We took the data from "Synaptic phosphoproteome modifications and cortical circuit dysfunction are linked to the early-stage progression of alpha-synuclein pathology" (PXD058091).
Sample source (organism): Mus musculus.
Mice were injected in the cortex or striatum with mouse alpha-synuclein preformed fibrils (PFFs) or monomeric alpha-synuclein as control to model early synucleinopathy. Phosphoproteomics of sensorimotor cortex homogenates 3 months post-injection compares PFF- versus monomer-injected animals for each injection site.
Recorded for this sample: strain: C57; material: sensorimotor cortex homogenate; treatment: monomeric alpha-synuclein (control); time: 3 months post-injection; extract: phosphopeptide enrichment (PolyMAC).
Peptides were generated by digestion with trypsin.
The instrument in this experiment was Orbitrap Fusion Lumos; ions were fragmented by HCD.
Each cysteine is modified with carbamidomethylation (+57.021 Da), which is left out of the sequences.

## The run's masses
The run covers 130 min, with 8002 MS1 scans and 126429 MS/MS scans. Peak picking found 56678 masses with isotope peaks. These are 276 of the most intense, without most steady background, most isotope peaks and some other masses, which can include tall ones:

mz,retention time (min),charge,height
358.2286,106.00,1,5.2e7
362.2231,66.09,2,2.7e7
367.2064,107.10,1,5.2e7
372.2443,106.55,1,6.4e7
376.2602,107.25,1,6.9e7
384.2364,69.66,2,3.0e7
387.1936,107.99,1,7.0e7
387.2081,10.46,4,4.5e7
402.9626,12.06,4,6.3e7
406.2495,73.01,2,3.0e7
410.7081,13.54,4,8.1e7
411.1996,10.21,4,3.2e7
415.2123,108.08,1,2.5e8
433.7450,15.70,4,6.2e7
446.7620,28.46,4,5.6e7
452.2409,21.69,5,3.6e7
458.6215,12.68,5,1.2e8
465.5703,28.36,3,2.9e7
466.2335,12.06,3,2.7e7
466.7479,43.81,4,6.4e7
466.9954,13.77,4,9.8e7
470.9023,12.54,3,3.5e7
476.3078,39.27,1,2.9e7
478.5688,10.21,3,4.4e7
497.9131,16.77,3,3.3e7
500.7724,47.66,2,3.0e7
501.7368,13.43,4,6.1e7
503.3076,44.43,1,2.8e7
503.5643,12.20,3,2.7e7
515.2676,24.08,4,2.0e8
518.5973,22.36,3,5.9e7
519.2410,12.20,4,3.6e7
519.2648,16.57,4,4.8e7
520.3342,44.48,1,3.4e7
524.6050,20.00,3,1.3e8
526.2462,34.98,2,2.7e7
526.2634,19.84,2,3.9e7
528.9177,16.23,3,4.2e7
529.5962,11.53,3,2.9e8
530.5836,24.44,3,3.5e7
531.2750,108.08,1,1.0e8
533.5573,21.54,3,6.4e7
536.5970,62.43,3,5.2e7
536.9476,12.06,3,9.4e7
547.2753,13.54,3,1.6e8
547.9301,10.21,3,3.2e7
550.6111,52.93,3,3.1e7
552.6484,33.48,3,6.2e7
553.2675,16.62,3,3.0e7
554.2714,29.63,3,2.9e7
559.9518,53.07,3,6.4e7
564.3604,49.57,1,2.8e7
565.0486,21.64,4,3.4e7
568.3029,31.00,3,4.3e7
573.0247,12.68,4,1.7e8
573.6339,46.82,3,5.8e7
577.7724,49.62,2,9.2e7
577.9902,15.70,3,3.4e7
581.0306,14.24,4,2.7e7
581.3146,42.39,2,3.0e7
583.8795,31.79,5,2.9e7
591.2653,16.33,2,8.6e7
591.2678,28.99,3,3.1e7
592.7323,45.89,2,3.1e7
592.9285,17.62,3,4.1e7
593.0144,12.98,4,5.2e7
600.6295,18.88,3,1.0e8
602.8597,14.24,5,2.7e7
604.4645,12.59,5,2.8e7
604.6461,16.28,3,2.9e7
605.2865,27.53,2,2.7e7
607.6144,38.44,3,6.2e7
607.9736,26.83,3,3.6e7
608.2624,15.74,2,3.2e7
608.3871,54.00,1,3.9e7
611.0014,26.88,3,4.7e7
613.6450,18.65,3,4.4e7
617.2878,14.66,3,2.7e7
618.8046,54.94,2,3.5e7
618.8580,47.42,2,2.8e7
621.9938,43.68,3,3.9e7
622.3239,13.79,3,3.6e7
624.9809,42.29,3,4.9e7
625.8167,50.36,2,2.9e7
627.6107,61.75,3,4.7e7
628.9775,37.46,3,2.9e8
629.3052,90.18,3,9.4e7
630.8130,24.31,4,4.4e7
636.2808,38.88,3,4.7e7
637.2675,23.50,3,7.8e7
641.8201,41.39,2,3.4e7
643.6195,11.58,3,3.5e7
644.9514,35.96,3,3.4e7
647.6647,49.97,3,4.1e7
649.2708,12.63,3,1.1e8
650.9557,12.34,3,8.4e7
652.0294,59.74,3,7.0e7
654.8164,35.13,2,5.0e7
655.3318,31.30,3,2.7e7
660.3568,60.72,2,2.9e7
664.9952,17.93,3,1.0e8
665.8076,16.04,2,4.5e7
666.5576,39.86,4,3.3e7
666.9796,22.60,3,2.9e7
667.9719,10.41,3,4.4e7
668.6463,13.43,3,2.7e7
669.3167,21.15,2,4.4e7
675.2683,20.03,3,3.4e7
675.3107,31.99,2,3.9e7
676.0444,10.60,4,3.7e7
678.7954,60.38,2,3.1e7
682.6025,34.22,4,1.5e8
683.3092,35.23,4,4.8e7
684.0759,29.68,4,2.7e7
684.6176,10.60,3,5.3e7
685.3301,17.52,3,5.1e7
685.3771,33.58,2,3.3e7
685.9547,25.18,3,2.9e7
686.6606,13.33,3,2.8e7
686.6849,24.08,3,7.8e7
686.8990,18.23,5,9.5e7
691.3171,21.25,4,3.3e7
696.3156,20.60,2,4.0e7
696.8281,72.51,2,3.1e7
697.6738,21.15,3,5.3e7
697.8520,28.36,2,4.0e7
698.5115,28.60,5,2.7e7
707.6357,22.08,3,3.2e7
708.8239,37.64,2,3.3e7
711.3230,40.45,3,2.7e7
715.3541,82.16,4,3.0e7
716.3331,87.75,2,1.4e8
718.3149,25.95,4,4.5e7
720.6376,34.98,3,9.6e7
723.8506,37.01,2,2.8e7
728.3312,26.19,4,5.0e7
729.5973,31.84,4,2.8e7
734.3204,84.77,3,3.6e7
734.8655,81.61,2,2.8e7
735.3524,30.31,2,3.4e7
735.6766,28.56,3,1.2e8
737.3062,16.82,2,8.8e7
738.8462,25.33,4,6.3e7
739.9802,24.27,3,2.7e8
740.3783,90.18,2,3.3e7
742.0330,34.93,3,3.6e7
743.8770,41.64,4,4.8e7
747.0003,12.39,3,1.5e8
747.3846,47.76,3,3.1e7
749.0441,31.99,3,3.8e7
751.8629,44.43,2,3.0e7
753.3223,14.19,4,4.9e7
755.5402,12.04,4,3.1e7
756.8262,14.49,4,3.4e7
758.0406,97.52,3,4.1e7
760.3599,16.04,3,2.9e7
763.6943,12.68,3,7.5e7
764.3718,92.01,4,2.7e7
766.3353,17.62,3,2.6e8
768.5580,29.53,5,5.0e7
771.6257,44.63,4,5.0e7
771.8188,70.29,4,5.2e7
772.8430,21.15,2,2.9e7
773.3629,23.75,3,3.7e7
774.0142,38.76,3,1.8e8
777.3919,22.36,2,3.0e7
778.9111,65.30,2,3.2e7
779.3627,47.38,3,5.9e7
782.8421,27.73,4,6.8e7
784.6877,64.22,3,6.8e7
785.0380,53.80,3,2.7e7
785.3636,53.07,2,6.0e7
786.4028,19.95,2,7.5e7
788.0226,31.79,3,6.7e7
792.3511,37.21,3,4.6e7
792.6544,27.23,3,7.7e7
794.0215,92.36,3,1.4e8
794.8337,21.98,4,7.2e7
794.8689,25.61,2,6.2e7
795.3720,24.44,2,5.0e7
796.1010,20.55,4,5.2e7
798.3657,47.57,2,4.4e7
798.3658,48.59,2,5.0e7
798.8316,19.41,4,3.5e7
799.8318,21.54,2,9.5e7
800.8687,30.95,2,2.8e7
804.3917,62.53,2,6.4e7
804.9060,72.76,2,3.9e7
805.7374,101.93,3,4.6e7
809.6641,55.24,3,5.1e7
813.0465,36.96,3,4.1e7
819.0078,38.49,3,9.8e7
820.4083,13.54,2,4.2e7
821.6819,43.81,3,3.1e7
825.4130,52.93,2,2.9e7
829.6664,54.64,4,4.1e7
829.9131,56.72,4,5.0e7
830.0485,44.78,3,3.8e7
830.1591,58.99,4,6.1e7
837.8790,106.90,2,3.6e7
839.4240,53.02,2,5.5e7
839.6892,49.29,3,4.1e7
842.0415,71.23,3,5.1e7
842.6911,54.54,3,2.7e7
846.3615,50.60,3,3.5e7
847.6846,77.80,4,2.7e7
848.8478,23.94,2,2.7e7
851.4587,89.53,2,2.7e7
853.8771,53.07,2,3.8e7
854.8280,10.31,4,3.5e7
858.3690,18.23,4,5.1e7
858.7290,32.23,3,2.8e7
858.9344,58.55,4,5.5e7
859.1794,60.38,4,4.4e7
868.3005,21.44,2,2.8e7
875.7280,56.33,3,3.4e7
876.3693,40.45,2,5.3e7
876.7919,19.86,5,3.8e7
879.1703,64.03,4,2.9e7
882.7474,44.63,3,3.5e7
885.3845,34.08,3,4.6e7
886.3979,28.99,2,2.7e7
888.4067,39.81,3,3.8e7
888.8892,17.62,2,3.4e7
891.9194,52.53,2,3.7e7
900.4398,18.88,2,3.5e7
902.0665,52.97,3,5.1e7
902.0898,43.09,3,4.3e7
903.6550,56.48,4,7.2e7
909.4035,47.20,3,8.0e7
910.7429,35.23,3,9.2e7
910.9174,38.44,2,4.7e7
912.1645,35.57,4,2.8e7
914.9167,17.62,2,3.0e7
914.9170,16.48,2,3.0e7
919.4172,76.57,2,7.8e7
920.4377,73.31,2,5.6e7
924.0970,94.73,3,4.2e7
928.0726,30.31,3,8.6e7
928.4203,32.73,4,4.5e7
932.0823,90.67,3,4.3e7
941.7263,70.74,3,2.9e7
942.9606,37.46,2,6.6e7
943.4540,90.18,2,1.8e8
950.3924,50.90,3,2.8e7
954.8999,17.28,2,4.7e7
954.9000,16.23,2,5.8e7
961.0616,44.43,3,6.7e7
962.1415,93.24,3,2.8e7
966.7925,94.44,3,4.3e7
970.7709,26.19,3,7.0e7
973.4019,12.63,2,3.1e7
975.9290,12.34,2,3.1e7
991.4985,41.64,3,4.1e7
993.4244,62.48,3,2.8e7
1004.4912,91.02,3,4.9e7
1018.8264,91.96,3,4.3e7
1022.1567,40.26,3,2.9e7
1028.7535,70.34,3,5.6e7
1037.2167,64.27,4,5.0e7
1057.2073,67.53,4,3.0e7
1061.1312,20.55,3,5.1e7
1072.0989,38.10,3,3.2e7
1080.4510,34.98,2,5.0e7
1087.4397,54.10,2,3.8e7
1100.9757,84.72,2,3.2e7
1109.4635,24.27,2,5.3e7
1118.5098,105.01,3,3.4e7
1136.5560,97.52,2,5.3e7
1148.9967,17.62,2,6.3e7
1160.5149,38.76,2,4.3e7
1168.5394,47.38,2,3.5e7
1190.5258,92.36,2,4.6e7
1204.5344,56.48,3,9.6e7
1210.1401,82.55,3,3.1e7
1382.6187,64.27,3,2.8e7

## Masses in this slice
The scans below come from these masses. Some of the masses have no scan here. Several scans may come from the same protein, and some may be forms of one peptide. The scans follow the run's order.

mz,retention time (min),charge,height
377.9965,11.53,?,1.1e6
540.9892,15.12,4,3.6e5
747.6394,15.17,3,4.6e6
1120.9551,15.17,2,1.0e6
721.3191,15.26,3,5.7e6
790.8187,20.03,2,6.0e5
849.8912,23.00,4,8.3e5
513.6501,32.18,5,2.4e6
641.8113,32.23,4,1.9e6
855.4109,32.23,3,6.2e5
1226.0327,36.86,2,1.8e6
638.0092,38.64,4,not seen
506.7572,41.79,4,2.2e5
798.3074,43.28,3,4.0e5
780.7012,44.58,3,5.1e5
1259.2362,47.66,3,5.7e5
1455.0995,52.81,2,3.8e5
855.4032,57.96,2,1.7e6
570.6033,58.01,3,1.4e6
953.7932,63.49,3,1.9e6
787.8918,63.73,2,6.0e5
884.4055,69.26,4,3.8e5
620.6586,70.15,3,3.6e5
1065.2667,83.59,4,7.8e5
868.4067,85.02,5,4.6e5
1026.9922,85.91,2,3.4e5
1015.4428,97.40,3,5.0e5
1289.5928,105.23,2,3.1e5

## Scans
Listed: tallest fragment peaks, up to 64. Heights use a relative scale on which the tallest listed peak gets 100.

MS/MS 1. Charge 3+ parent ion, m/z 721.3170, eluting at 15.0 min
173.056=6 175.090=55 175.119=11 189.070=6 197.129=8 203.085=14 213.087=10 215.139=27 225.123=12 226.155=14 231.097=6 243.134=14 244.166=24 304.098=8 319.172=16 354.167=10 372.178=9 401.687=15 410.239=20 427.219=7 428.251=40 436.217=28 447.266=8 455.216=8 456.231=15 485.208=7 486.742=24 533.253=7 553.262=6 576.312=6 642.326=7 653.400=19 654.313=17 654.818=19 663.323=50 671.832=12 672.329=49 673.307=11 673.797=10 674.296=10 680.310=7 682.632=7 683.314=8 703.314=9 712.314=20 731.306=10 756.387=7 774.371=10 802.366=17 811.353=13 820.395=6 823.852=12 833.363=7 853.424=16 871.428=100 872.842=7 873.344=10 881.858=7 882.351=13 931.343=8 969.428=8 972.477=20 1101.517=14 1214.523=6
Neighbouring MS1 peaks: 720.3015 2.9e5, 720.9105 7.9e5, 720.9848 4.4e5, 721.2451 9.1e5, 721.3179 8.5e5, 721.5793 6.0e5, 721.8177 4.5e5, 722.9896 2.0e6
Sequence: DSLSTHTSPSQS(ph)PNSVHGSR picked at isotope +1
How sure: 30%
Could also be: DSLSTHTS(ph)PSQSPNSVHGSR picked at isotope +1 (20%); DSLS(ph)THTSPSQSPNSVHGSR picked at isotope +1 (15%); DS(ph)LSTHTSPSQSPNSVHGSR picked at isotope +1 (10%)
Source protein: Rabenosyn-5 (Rbsn, Q80Y56), if the peptide is right
Labelled peaks for the leading candidate:
  175.119 y1
  319.172 y3
  427.219 y8++
  456.231 y4
  642.326 y6
  756.387 y7
  811.353 b8-H2O
  853.424 y8

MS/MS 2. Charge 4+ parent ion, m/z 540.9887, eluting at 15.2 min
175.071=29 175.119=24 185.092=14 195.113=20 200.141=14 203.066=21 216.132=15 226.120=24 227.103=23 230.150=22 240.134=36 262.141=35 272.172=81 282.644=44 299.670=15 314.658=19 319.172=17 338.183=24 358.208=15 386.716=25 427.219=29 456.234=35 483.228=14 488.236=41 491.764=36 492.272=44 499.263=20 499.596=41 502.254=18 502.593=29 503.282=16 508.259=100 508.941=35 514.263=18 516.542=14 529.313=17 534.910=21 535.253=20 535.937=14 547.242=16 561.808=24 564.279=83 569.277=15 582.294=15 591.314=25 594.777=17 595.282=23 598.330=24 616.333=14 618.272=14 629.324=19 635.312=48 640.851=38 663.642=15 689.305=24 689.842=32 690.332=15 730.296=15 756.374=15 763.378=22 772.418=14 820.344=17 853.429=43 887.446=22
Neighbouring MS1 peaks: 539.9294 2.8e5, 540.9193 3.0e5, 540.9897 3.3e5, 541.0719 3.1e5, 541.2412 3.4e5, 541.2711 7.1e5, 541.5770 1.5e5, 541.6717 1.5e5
Sequence: DSLSTHTSPSQS(ph)PNSVHGSR
How sure: 50%
Could also be: DSLSTHTSPS(ph)QSPNSVHGSR (15%); DSLSTHTS(ph)PSQSPNSVHGSR (15%)
Source protein: Rabenosyn-5 (Rbsn, Q80Y56), if the peptide is right
Labelled peaks for the leading candidate:
  175.071 a2
  175.119 y1
  203.066 b2
  319.172 y3
  427.219 y8++
  456.234 y4
  569.277 y11-H3PO4++
  618.272 y11++
  756.374 y7
  820.344 y15-H2O++
  853.429 y8

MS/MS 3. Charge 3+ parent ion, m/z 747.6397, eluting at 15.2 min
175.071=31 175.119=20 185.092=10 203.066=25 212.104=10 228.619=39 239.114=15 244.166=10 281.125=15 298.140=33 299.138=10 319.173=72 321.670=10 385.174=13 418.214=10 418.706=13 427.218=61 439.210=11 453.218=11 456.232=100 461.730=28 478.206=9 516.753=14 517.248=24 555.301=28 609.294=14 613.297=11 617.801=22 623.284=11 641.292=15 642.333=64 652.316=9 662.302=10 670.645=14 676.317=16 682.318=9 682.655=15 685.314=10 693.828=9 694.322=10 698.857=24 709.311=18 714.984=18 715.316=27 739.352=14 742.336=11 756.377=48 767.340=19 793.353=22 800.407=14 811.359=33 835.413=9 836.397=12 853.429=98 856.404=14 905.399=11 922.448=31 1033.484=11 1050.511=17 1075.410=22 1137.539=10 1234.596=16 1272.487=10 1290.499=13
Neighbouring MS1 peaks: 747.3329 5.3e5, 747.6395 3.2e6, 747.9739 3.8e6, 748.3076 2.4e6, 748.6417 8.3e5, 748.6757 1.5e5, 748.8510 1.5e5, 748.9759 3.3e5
Sequence: DSLSTHTS(ph)PSQS(ph)PNSVHGSR
How sure: 95%
Source protein: Rabenosyn-5 (Rbsn, Q80Y56)
Labelled peaks:
  175.071 a2
  175.119 y1
  185.092 internal-PS
  203.066 b2
  212.104 internal-PN
  228.619 y4++
  239.114 internal-TH
  298.140 b3-H2O
  319.173 y3
  321.670 y6++
  385.174 b4-H2O
  418.214 y8-H2O++
  418.706 y8-NH3++
  427.218 y8++
  439.210 y4-NH3
  456.232 y4
  461.730 y9-H3PO4++
  555.301 y5
  613.297 a6
  617.801 y12-H3PO4++
  623.284 b6-H2O
  641.292 b6
  642.333 y6
  714.984 precursor-H3PO4+++
  715.316 precursor-H3PO4+++ isotope
  739.352 y7-NH3
  742.336 b7
  756.377 y7
  811.359 b8-H3PO4
  835.413 y8-H2O
  836.397 y8-NH3
  853.429 y8
  922.448 y9-H3PO4
  1050.511 y10-H3PO4
  1075.410 b10-H2O
  1137.539 y11-H3PO4
  1234.596 y12-H3PO4
  1290.499 b12-H3PO4

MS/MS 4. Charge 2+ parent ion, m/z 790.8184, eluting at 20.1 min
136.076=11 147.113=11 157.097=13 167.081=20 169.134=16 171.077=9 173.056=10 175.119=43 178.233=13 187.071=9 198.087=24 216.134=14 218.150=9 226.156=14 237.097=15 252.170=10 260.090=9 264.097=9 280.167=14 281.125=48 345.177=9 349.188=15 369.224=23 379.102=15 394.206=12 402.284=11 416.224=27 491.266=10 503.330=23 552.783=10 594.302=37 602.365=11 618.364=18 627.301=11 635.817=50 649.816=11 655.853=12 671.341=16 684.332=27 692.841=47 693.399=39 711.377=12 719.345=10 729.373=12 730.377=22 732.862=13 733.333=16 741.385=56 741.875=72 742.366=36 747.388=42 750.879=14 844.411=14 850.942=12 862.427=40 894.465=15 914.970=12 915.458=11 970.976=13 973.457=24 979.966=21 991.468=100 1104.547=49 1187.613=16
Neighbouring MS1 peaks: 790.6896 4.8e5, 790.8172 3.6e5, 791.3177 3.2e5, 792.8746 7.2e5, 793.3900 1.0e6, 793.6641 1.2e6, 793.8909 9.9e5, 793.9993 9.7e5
Sequence: no reliable match

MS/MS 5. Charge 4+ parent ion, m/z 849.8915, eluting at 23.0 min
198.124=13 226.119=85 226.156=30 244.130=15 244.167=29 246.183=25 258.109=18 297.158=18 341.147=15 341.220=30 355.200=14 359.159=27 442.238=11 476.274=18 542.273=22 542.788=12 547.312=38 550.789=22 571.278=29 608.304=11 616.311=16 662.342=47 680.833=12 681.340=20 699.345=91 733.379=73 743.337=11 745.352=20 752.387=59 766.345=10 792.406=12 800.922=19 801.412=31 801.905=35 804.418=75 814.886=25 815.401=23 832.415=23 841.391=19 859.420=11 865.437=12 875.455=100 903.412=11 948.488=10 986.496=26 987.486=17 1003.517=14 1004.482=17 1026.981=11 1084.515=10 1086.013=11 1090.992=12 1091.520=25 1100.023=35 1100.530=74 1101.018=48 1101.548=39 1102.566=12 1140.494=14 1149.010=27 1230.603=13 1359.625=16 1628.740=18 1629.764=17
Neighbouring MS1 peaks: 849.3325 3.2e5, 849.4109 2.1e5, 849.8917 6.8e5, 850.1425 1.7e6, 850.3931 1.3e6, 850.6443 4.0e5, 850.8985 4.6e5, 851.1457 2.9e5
Sequence: (ac)-TTRGLEDLDGGLGS(ph)CLPSDDLPFLEEPASGR
How sure: 35%
Could also be: (ac)-TTRGLEDLDGGLGSCLPS(ph)DDLPFLEEPASGR (15%)
Source protein: Junctional sarcoplasmic reticulum protein 1 (Jsrp1, Q3MI48), if the peptide is right
Labelled peaks for the leading candidate:
  244.130 y5++
  542.788 y10-H2O++
  616.311 y6
  745.352 y7
  815.401 b7
  841.391 y8-NH3
  987.486 y9-H2O
  1100.023 y21-H3PO4++
  1100.530 b10
  1102.566 y10
  1140.494 b11-NH3
  1149.010 y21++
  1629.764 y15

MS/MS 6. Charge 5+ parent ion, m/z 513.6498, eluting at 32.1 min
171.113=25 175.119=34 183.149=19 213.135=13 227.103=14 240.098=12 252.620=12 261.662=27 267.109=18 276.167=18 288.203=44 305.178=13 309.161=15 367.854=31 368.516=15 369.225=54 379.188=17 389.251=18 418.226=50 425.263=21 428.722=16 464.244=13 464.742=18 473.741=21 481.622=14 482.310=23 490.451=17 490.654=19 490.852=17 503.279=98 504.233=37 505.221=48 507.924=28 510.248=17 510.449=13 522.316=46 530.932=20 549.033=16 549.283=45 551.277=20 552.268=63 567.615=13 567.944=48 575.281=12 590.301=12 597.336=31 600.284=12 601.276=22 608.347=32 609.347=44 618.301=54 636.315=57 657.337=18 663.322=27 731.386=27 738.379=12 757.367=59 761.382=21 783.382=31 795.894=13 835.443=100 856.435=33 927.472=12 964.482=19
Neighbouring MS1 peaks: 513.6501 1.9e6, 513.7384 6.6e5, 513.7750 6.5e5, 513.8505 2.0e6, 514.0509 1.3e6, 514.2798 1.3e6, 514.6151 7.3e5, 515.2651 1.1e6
Sequence: QQQHLLQS(ph)PVSHHEPESPHLR
How sure: 99%
Source protein: Brefeldin A-inhibited guanine nucleotide-exchange protein 1 (Arfgef1, G3X9K3)
Labelled peaks:
  175.119 y1
  213.135 y3++
  227.103 internal-EP
  240.098 b2-NH3
  252.620 b4-H2O++
  261.662 y4++
  267.109 internal-HE
  288.203 y2
  305.178 y5++
  309.161 b5-H2O++
  367.854 y9+++
  418.226 y7++
  425.263 y3
  473.741 y8-H2O++
  504.233 b4-H2O
  505.221 b4-NH3
  507.924 y13+++
  510.248 precursor-NH3^5
  510.449 precursor-NH3^5 isotope
  522.316 y4
  551.277 y9++
  609.347 y5
  618.301 b5-NH3
  663.322 y11++
  731.386 b6-NH3
  761.382 y13++
  795.894 y14-H3PO4++
  835.443 y7
  964.482 y8

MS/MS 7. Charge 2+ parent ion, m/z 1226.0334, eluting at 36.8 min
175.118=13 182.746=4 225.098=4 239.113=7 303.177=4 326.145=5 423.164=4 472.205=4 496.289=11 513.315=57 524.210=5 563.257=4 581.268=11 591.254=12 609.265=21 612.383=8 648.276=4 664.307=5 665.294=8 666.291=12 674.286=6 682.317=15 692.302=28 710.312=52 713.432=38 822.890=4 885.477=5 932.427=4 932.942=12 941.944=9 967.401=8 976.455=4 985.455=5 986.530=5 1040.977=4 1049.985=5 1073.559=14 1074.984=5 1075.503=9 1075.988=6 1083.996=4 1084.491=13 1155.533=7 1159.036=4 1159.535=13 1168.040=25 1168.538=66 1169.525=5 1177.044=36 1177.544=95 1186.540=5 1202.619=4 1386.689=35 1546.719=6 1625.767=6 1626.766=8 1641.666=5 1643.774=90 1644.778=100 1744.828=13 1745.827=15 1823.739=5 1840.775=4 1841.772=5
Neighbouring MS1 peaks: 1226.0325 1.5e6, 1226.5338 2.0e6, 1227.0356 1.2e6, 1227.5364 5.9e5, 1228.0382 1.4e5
Sequence: S(ph)VSESHTPCPSESTGDTVPLQR
How sure: 70%
Could also be: SVSES(ph)HTPCPSESTGDTVPLQR (20%); SVS(ph)ESHTPCPSESTGDTVPLQR (10%)
Source protein: TBC1 domain family member 22A (Tbc1d22a, Q8R5A6)
Labelled peaks for the leading candidate:
  175.118 y1
  225.098 internal-SH
  239.113 internal-HT
  303.177 y2
  326.145 internal-SHT
  472.205 b5-H3PO4
  496.289 y4-NH3
  513.315 y4
  609.265 b6-H3PO4
  612.383 y5
  710.312 b7-H3PO4
  713.432 y6
  885.477 y8
  932.427 y17-H2O++
  967.401 b9-H3PO4
  976.455 y18-NH3++
  986.530 y9
  1040.977 y19-NH3++
  1073.559 y10
  1083.996 y20-H2O++
  1084.491 y20-NH3++
  1177.044 precursor-H3PO4++
  1177.544 precursor-H3PO4++ isotope
  1386.689 y13
  1546.719 y14
  1625.767 y15-H2O
  1626.766 y15-H2O isotope
  1643.774 y15
  1644.778 y15 isotope
  1744.828 y16
  1745.827 y16 isotope
  1840.775 b18-H3PO4
  1841.772 b18-H3PO4 isotope

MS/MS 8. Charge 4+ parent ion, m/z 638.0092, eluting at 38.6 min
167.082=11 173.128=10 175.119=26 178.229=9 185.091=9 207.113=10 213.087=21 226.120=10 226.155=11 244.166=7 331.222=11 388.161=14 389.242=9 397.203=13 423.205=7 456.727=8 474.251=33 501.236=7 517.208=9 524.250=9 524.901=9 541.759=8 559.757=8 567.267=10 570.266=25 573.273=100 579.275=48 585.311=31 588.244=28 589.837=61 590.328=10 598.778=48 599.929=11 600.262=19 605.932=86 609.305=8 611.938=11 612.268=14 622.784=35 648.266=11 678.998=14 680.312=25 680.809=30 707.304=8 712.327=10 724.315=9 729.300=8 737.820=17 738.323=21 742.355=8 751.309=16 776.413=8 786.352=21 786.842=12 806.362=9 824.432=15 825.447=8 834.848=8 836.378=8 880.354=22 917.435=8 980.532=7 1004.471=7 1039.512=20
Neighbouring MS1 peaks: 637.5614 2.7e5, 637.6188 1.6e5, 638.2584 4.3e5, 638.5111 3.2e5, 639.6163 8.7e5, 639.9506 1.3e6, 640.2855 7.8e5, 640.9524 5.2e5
Sequence: SYHEAYEPDYGGGYS(ph)PSYDRR
How sure: 98%
Source protein: Tight junction protein 2 (Tjp2, Q9Z0U1)
Labelled peaks:
  175.119 y1
  331.222 y2
  388.161 b3
  397.203 y6++
  517.208 b4
  541.759 y9-H3PO4++
  570.266 y10-H3PO4++
  588.244 b5
  598.778 y11-H3PO4++
  609.305 y4
  680.312 y12-H3PO4++
  680.809 y12-H3PO4++ isotope
  729.300 y12++
  737.820 y13-H3PO4++
  738.323 y13-H3PO4++ isotope
  751.309 b6
  786.352 y14-H3PO4++
  880.354 b7

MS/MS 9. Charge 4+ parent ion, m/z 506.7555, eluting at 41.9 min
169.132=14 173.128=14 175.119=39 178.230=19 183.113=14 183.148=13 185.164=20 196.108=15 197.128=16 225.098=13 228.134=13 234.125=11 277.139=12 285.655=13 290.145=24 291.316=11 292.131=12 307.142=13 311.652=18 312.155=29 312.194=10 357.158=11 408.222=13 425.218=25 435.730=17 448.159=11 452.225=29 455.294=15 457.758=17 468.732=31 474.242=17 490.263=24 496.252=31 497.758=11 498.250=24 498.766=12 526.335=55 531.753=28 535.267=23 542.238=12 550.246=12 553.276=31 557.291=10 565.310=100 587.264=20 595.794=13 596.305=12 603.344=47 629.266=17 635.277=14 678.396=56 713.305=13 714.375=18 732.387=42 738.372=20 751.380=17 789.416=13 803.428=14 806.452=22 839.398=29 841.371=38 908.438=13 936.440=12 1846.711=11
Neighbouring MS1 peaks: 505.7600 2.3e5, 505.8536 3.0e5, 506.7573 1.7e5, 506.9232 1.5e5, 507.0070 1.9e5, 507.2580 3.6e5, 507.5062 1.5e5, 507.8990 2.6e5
Sequence: KVQVAPLQGS(ph)PPLSHDDR
How sure: 99%
Source protein: Tight junction protein 2 (Tjp2, Q9Z0U1)
Labelled peaks:
  175.119 y1
  290.145 y2
  312.194 b6++
  455.294 b4
  468.732 y8++
  526.335 b5
  531.753 y10-H3PO4++
  542.238 y4
  629.266 y5
  839.398 y7
  936.440 y8

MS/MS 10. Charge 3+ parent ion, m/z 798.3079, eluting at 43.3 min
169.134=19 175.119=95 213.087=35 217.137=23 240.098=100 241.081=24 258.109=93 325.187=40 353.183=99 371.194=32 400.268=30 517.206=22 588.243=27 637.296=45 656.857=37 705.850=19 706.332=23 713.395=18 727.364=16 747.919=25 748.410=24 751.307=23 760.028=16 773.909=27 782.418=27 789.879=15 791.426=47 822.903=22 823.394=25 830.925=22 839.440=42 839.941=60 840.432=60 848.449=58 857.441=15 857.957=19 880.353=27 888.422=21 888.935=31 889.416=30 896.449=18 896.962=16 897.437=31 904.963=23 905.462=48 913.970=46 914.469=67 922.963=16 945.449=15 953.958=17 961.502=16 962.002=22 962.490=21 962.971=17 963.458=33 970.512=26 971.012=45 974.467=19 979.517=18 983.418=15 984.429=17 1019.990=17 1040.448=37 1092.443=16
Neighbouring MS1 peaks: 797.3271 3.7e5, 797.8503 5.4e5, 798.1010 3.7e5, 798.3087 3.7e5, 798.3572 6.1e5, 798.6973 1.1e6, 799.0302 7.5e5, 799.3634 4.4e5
Compared with scan 8, the neutral mass is about 156.11 Da lighter. The peaks in common include scan 8's b4, b5, b6, b7 and y1.
Sequence: SYHEAYEPDYGGGYS(ph)PSYDR
How sure: 90%
Source protein: Tight junction protein 2 (Tjp2, Q9Z0U1)
Labelled peaks:
  175.119 y1
  517.206 b4
  588.243 b5
  637.296 y5
  751.307 b6
  880.353 b7
  983.418 y9-H3PO4
  984.429 y9-H3PO4 isotope
  1040.448 y10-H3PO4

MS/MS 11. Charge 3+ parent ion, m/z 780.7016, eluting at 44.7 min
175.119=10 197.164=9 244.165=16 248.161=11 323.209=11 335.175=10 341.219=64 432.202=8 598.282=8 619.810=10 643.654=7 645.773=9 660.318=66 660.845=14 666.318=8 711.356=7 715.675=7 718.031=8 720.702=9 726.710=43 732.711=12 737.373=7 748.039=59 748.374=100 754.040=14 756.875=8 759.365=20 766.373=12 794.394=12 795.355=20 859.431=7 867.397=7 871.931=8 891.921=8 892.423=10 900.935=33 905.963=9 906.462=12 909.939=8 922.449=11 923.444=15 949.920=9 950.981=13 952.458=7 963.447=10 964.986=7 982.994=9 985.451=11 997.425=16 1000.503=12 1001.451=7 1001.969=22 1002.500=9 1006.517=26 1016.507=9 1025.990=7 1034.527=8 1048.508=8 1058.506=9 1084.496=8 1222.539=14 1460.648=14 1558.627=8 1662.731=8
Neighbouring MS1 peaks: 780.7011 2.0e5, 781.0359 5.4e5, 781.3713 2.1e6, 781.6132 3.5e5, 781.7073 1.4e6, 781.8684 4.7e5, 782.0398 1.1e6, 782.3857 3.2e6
Sequence: M(ox)QRPS(ph)LPDLSRPNTASGTGMK
How sure: 90%
Source protein: WAS/WASL-interacting protein family member 2 (Wipf2, Q6PEV3)
Labelled peaks:
  335.175 y3
  432.202 b3
  598.282 b5-H3PO4
  711.356 b6-H3PO4
  748.039 precursor-H3PO4+++
  748.374 precursor-H3PO4+++ isotope
  759.365 precursor-CH4SO+++
  766.373 y15++
  905.963 y18-H3PO4++
  906.462 y18-H3PO4++ isotope
  923.444 b8-H3PO4
  963.447 y10
  982.994 b19-H3PO4++
  1048.508 b20-H3PO4++

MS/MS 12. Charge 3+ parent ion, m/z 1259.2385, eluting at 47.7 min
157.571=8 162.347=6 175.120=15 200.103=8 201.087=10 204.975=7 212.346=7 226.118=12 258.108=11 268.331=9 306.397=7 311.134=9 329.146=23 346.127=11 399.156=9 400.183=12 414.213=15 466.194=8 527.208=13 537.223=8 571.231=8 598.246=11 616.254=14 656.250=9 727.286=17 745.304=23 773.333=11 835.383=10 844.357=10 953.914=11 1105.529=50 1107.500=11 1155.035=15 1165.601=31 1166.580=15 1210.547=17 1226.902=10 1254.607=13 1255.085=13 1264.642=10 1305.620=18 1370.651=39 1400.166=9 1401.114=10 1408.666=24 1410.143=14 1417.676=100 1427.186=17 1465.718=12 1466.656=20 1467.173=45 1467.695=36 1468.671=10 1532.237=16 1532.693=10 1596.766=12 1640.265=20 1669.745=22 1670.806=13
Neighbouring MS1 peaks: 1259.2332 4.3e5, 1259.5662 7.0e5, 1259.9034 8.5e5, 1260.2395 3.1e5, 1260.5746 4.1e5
Sequence: AGAEASEEVPQTSLSSARPGT(ph)PSDHQPQEATQFER
How sure: 40%
Could also be: AGAEASEEVPQTSLS(ph)SARPGTPSDHQPQEATQFER (15%); AGAEASEEVPQTS(ph)LSSARPGTPSDHQPQEATQFER (15%); AGAEASEEVPQTSLSS(ph)ARPGTPSDHQPQEATQFER (15%)
Source protein: GRB10-interacting GYF protein 2 (Gigyf2, Q6Y7W8)
Labelled peaks for the leading candidate:
  175.120 y1
  200.103 b3
  201.087 internal-AE
  226.118 y3++
  258.108 internal-QE
  311.134 b4-H2O
  329.146 b4
  346.127 internal-SEE
  400.183 b5
  598.246 b7-H2O
  616.254 b7
  727.286 b8-H2O
  745.304 b8
  835.383 y14++
  844.357 b9
  1105.529 y9
  1107.500 y19-H2O++
  1254.607 y23-H3PO4++
  1370.651 b14
  1417.676 y26-H3PO4++
  1466.656 y26++
  1468.671 y12-NH3
  1669.745 y14

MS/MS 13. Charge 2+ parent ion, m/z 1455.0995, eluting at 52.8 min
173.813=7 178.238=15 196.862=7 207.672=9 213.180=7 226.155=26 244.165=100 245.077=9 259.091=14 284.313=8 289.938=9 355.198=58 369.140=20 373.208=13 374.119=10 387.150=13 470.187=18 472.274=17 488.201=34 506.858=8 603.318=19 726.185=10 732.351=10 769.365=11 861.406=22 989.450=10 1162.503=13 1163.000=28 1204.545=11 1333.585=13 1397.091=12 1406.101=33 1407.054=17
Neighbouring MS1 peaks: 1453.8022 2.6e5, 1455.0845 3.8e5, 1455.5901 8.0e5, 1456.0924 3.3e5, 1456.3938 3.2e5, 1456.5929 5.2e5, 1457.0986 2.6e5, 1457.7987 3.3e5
Sequence: unassigned

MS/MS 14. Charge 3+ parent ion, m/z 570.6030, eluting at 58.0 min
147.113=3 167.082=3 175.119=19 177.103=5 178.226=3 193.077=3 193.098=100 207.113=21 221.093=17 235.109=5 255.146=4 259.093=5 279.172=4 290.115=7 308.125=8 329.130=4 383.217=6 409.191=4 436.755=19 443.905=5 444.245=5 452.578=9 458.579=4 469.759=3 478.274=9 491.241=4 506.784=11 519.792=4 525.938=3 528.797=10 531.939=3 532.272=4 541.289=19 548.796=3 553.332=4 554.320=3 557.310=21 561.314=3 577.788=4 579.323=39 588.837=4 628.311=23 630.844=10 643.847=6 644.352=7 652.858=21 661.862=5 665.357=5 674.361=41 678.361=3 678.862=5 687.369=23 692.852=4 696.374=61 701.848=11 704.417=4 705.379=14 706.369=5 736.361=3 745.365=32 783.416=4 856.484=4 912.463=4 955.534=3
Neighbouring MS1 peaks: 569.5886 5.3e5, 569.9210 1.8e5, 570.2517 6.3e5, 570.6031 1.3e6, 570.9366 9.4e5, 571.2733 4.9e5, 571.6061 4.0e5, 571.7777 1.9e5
Sequence: GYSFTTT(ph)AEREIVR
How sure: 95%
Could also be: GYSFTT(ph)TAEREIVR (5%)
Source protein: Actin, cytoplasmic 2 (Actg1, P63260) (or a close relative)
Labelled peaks for the leading candidate:
  175.119 y1
  193.098 a2
  207.113 internal-SF-CO
  221.093 b2
  235.109 internal-SF
  290.115 b3-H2O
  308.125 b3
  436.755 y7++
  478.274 y8-H3PO4++
  528.797 y9-H3PO4++
  577.788 y9++
  579.323 y10-H3PO4++
  628.311 y10++
  652.858 y11-H3PO4++
  692.852 y11-H2O++
  696.374 y12-H3PO4++
  701.848 y11++
  736.361 y12-H2O++
  745.365 y12++
  955.534 y8-H3PO4

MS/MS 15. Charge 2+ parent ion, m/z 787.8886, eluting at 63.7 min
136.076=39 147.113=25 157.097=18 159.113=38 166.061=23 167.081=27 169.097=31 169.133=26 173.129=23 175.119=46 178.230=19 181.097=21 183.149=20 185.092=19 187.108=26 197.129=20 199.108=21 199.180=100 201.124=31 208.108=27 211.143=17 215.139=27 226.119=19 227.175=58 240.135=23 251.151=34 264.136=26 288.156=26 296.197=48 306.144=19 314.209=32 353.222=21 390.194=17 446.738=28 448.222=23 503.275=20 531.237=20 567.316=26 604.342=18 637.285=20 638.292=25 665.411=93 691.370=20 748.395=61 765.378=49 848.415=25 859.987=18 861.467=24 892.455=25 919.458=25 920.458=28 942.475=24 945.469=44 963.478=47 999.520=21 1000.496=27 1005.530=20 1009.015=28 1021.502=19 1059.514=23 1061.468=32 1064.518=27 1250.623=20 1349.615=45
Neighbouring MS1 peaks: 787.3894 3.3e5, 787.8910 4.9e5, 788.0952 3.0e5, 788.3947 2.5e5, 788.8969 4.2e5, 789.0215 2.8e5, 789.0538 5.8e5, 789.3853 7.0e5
Sequence: LLSVTPTS(ph)EGYSIK
How sure: 90%
Could also be: LLSVTPTSEGYS(ph)IK (5%)
Source protein: Adipose-secreted signaling protein (Adissp, Q9D1K7)
Labelled peaks for the leading candidate:
  136.076 Y immonium
  147.113 y1
  199.180 a2
  227.175 b2
  288.156 internal-SVT
  296.197 b3-H2O
  314.209 b3
  531.237 y9++
  567.316 y5
  765.378 y7-H3PO4
  963.478 y9-H3PO4
  1061.468 y9
  1064.518 y10-H3PO4
  1250.623 y12-H3PO4

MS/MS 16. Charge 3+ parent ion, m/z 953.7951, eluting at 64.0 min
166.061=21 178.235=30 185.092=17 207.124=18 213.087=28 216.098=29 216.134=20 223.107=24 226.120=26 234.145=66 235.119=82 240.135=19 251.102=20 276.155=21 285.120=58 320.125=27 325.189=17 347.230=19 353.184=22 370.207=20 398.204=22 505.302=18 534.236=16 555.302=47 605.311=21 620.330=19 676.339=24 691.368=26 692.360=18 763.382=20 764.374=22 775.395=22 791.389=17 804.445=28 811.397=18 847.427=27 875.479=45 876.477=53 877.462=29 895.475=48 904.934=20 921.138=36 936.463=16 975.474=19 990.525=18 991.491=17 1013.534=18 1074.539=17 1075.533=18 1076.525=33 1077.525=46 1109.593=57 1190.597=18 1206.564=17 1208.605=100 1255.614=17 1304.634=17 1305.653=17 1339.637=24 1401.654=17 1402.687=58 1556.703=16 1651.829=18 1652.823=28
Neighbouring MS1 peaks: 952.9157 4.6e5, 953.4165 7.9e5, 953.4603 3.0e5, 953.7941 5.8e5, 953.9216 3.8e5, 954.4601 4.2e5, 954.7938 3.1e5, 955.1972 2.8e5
Sequence: SQSLPHSATVTLS(ph)GTSDPHALADSALSK picked at isotope +1
How sure: 25%
Could also be: SQSLPHSATVTLSGTS(ph)DPHALADSALSK picked at isotope +1 (20%); SQSLPHSATVTLSGT(ph)SDPHALADSALSK picked at isotope +1 (15%); SQS(ph)LPHSATVTLSGTSDPHALADSALSK picked at isotope +1 (10%)
Source protein: TBC1 domain family member 22A (Tbc1d22a, Q8R5A6), if the peptide is right
Labelled peaks for the leading candidate:
  216.098 b2
  216.134 y2-H2O
  234.145 y2
  285.120 b3-H2O
  347.230 y3
  398.204 b4-H2O
  505.302 y5
  555.302 y11++
  620.330 y6
  691.368 y7
  804.445 y8
  875.479 y9
  876.477 y9 isotope
  975.474 y19++
  991.491 b10-NH3
  1109.593 y11
  1651.829 y17-H3PO4
  1652.823 y17-H3PO4 isotope

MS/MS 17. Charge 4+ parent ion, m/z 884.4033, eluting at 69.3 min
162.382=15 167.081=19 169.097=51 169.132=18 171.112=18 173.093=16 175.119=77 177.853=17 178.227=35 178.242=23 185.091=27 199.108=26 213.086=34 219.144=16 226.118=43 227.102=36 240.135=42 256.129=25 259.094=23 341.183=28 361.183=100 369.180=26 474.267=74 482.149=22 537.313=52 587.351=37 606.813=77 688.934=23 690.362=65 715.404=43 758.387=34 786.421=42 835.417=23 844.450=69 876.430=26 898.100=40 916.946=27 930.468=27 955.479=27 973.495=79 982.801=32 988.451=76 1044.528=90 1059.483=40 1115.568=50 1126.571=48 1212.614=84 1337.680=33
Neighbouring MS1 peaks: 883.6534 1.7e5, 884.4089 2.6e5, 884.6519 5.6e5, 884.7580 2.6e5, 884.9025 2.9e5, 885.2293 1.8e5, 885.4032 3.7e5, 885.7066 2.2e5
Sequence: VDGPDVALKDS(ph)DQVAQSDGEESPAAEEQLLGER
How sure: 40%
Could also be: VDGPDVALKDSDQVAQSDGEES(ph)PAAEEQLLGER (30%); VDGPDVALKDSDQVAQS(ph)DGEESPAAEEQLLGER (15%)
Source protein: Protein transport protein Sec31A (Sec31a, Q3UPL0)
Labelled peaks for the leading candidate:
  167.081 internal-SP-H2O
  169.097 internal-PA
  171.112 internal-VA
  175.119 y1
  185.091 internal-SP
  213.086 internal-PD
  240.135 internal-PAA
  256.129 internal-SPA
  259.094 internal-EE
  341.183 a4
  361.183 y3
  369.180 b4
  474.267 y4
  587.351 y5
  606.813 y11++
  715.404 y6
  844.450 y7
  955.479 y8-H2O
  973.495 y8
  1044.528 y9
  1115.568 y10
  1212.614 y11

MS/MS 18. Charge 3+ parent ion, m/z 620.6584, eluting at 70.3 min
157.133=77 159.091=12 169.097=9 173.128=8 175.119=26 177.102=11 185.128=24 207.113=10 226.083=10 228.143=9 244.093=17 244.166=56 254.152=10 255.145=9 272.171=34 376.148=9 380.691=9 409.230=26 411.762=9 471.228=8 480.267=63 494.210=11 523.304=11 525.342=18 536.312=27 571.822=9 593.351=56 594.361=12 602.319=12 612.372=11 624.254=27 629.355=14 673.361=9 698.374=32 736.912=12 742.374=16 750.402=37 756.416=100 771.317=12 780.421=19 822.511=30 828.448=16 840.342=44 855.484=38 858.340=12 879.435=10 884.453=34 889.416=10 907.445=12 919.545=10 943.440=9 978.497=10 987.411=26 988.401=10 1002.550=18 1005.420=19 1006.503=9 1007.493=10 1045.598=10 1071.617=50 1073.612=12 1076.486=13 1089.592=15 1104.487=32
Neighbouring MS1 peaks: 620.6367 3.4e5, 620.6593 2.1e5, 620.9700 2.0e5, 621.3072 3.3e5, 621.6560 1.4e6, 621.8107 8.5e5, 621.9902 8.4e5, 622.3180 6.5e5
Sequence: ALSSGGSITS(ph)PPLSPALPK
How sure: 55%
Could also be: ALSSGGSIT(ph)SPPLSPALPK (25%)
Source protein: GRB10-interacting GYF protein 2 (Gigyf2, Q6Y7W8)
Labelled peaks for the leading candidate:
  157.133 a2
  185.128 b2
  244.166 y2
  254.152 b3-H2O
  411.762 y8++
  525.342 y5
  594.361 y6-H2O
  612.372 y6
  673.361 b8
  742.374 y15-H2O++
  822.511 y8
  919.545 y9

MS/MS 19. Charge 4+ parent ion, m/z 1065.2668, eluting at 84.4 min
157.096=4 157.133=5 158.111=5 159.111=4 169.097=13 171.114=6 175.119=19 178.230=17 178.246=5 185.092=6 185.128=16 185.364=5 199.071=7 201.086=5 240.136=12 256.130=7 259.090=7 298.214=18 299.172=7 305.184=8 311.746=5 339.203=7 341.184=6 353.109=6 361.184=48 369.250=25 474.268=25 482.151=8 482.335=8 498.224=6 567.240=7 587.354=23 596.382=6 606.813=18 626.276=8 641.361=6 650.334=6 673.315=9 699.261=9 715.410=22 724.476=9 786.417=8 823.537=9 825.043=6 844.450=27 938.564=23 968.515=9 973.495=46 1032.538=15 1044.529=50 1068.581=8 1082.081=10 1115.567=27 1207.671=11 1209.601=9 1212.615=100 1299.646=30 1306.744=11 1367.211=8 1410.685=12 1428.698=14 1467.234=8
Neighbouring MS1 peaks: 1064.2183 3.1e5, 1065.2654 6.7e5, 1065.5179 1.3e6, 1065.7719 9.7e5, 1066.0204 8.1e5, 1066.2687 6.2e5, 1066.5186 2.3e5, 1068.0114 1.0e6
Sequence: IALALNKVDGPDVALKDSDQVAQS(ph)DGEESPAAEEQLLGER
How sure: 90%
Source protein: Protein transport protein Sec31A (Sec31a, Q3UPL0)
Labelled peaks:
  157.096 internal-SP-CO
  157.133 a2
  169.097 internal-PA
  171.114 internal-VA
  175.119 y1
  185.092 internal-SP
  185.128 b2
  201.086 internal-AE
  240.136 internal-PAA
  256.130 internal-SPA
  259.090 internal-EE
  298.214 b3
  299.172 internal-ALN
  361.184 y3
  369.250 b4
  474.268 y4
  482.335 b5
  587.354 y5
  596.382 b6
  606.813 y11++
  626.276 internal-PAAEEQ
  650.334 y12++
  715.410 y6
  724.476 b7
  823.537 b8
  844.450 y7
  938.564 b9
  968.515 b19++
  973.495 y8
  1032.538 b20++
  1044.529 y9
  1082.081 b21++
  1115.567 y10
  1207.671 b12
  1212.615 y11
  1299.646 y12
  1306.744 b13
  1410.685 y13-H2O
  1428.698 y13

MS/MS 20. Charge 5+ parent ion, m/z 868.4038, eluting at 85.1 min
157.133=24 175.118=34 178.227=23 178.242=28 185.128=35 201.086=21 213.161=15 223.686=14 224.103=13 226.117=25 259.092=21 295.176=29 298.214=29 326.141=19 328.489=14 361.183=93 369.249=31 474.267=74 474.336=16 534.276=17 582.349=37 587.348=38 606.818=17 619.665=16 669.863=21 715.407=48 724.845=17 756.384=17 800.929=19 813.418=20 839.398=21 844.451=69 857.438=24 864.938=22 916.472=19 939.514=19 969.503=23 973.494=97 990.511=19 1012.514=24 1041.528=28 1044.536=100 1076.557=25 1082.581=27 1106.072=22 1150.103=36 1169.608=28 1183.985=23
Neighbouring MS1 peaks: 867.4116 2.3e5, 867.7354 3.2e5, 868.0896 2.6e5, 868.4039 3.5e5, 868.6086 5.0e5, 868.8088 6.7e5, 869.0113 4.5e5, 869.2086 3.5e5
Sequence: IALALNKVDGPDVALKDS(ph)DQVAQSDGEES(ph)PAAEEQLLGER
How sure: 45%
Could also be: IALALNKVDGPDVALKDSDQVAQS(ph)DGEES(ph)PAAEEQLLGER (35%); IALALNKVDGPDVALKDS(ph)DQVAQS(ph)DGEESPAAEEQLLGER (10%)
Source protein: Protein transport protein Sec31A (Sec31a, Q3UPL0)
Labelled peaks for the leading candidate:
  157.133 a2
  175.118 y1
  185.128 b2
  201.086 internal-AE
  259.092 internal-EE
  298.214 b3
  361.183 y3
  369.249 b4
  474.267 y4
  587.348 y5
  606.818 y11++
  715.407 y6
  844.451 y7
  973.494 y8
  1044.536 y9

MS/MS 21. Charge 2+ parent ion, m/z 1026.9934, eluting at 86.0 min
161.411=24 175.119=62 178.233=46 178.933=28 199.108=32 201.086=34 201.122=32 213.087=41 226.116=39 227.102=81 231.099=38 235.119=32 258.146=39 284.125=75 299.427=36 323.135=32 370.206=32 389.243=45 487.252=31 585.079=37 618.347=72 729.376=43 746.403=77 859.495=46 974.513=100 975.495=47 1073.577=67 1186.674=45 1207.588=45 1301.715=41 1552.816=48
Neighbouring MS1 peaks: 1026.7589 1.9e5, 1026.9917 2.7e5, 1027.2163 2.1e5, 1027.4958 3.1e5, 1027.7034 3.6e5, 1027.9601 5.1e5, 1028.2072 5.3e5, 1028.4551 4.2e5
Sequence: GPETS(ph)SLDLVDIQTQLEK
How sure: 45%
Could also be: GPETSS(ph)LDLVDIQTQLEK (25%); GPET(ph)SSLDLVDIQTQLEK (25%)
Source protein: PEX5-related protein (Pex5l, D3YYH0)
Labelled peaks for the leading candidate:
  199.108 internal-PE-CO
  213.087 internal-ET-H2O
  227.102 internal-PE
  231.099 internal-ET
  258.146 y2-H2O
  284.125 b3
  389.243 y3
  618.347 y5
  729.376 y6-NH3
  746.403 y6
  859.495 y7
  974.513 y8
  1073.577 y9
  1186.674 y10
  1301.715 y11

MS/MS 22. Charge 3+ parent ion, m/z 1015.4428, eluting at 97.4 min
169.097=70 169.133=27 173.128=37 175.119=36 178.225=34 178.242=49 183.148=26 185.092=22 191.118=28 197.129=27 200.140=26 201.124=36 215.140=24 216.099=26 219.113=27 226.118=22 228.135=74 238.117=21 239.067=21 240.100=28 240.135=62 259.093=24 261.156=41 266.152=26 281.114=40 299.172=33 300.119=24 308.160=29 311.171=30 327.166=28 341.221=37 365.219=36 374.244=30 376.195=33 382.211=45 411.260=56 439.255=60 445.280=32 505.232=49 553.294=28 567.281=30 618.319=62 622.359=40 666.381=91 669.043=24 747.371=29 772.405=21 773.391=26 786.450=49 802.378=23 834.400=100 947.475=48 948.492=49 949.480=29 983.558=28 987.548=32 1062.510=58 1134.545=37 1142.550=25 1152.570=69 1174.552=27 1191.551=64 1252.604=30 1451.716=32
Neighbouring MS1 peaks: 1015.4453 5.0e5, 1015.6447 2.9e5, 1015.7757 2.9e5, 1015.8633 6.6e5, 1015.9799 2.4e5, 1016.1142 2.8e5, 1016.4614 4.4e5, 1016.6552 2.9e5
Sequence: (pyro)-QTLINIPALNDS(ph)DS(ph)EVEDISEIESNR
How sure: 90%
Source protein: Tight junction protein 2 (Tjp2, Q9Z0U1)
Labelled peaks:
  175.119 y1
  185.092 a2
  299.172 internal-ALN
  308.160 b3-H2O
  341.221 internal-LIN
  376.195 y3
  411.260 a4
  439.255 b4
  505.232 y4
  553.294 b5
  618.319 y5
  666.381 b6
  747.371 y6
  834.400 y7
  947.475 y8
  1062.510 y9
  1191.551 y10

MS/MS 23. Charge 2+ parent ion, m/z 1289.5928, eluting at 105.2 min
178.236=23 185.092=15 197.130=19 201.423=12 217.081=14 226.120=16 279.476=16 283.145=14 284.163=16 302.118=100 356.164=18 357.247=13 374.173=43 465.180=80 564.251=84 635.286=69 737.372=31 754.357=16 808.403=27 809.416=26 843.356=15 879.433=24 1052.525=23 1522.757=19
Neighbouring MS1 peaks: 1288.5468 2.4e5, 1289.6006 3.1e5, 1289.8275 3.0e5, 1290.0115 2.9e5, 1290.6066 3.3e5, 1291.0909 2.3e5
Sequence: (fo)-LCYVALDFEQEMATAASSSSLEK
How sure: 40%
Source protein: Actin, cytoplasmic 2 (Actg1, P63260) (or a close relative), if the peptide is right
Labelled peaks:
  302.118 b2
  465.180 b3
  564.251 b4
  635.286 b5
  737.372 y7
  808.403 y8
  879.433 y9

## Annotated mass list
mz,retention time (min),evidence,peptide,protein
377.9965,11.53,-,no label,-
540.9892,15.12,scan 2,DSLSTHTSPSQS(ph)PNSVHGSR (uncertain),"Rbsn, if the peptide is right"
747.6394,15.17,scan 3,DSLSTHTS(ph)PSQS(ph)PNSVHGSR,Rbsn
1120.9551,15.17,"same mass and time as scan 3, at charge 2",DSLSTHTS(ph)PSQS(ph)PNSVHGSR,Rbsn
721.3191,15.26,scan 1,DSLSTHTSPSQS(ph)PNSVHGSR picked at isotope +1 (only a guess),"Rbsn, if the peptide is right"
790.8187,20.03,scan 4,no label,-
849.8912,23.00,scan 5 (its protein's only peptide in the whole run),(ac)-TTRGLEDLDGGLGS(ph)CLPSDDLPFLEEPASGR (only a guess),"Jsrp1, if the peptide is right (rests on one peptide)"
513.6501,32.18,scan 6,QQQHLLQS(ph)PVSHHEPESPHLR,Arfgef1
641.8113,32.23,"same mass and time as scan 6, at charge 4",QQQHLLQS(ph)PVSHHEPESPHLR,Arfgef1
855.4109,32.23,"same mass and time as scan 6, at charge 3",QQQHLLQS(ph)PVSHHEPESPHLR,Arfgef1
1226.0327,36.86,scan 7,S(ph)VSESHTPCPSESTGDTVPLQR (site uncertain),Tbc1d22a
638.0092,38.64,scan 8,SYHEAYEPDYGGGYS(ph)PSYDRR,Tjp2
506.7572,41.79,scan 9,KVQVAPLQGS(ph)PPLSHDDR,Tjp2
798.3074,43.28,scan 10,SYHEAYEPDYGGGYS(ph)PSYDR,Tjp2
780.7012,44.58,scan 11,M(ox)QRPS(ph)LPDLSRPNTASGTGMK,Wipf2
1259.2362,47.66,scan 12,AGAEASEEVPQTSLSSARPGT(ph)PSDHQPQEATQFER (site uncertain),Gigyf2
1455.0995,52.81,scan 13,no label,-
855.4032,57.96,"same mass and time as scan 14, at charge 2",GYSFTTT(ph)AEREIVR (site uncertain),Actg1 (or a close relative)
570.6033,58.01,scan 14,GYSFTTT(ph)AEREIVR (site uncertain),Actg1 (or a close relative)
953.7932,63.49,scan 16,SQSLPHSATVTLS(ph)GTSDPHALADSALSK picked at isotope +1 (only a guess),"Tbc1d22a, if the peptide is right"
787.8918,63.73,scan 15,LLSVTPTS(ph)EGYSIK (site uncertain),Adissp
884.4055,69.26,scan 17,VDGPDVALKDS(ph)DQVAQSDGEESPAAEEQLLGER (site uncertain),Sec31a
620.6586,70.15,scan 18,ALSSGGSITS(ph)PPLSPALPK (site uncertain),Gigyf2
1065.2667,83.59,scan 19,IALALNKVDGPDVALKDSDQVAQS(ph)DGEESPAAEEQLLGER,Sec31a
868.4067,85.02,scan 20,IALALNKVDGPDVALKDS(ph)DQVAQSDGEES(ph)PAAEEQLLGER (site uncertain),Sec31a
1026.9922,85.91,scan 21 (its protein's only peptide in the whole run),GPETS(ph)SLDLVDIQTQLEK (site uncertain),Pex5l (rests on one peptide)
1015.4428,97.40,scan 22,(pyro)-QTLINIPALNDS(ph)DS(ph)EVEDISEIESNR,Tjp2
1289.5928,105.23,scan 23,(fo)-LCYVALDFEQEMATAASSSSLEK (only a guess),"Actg1 (or a close relative), if the peptide is right"

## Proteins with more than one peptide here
- Scans 8, 9, 10 and 22: 4 peptides of Tight junction protein 2 (Tjp2, Q9Z0U1). These scans cover residues 98-115, 225-245 and 367-392 of its 1167 residues.
- Scans 12 and 18: 2 peptides of GRB10-interacting GYF protein 2 (Gigyf2, Q6Y7W8). These scans cover residues 17-35 and 363-397 of its 1291 residues.
- Scans 17, 19 and 20: 2 peptides of Protein transport protein Sec31A (Sec31a, Q3UPL0). These scans cover residues 503-542 of its 1230 residues.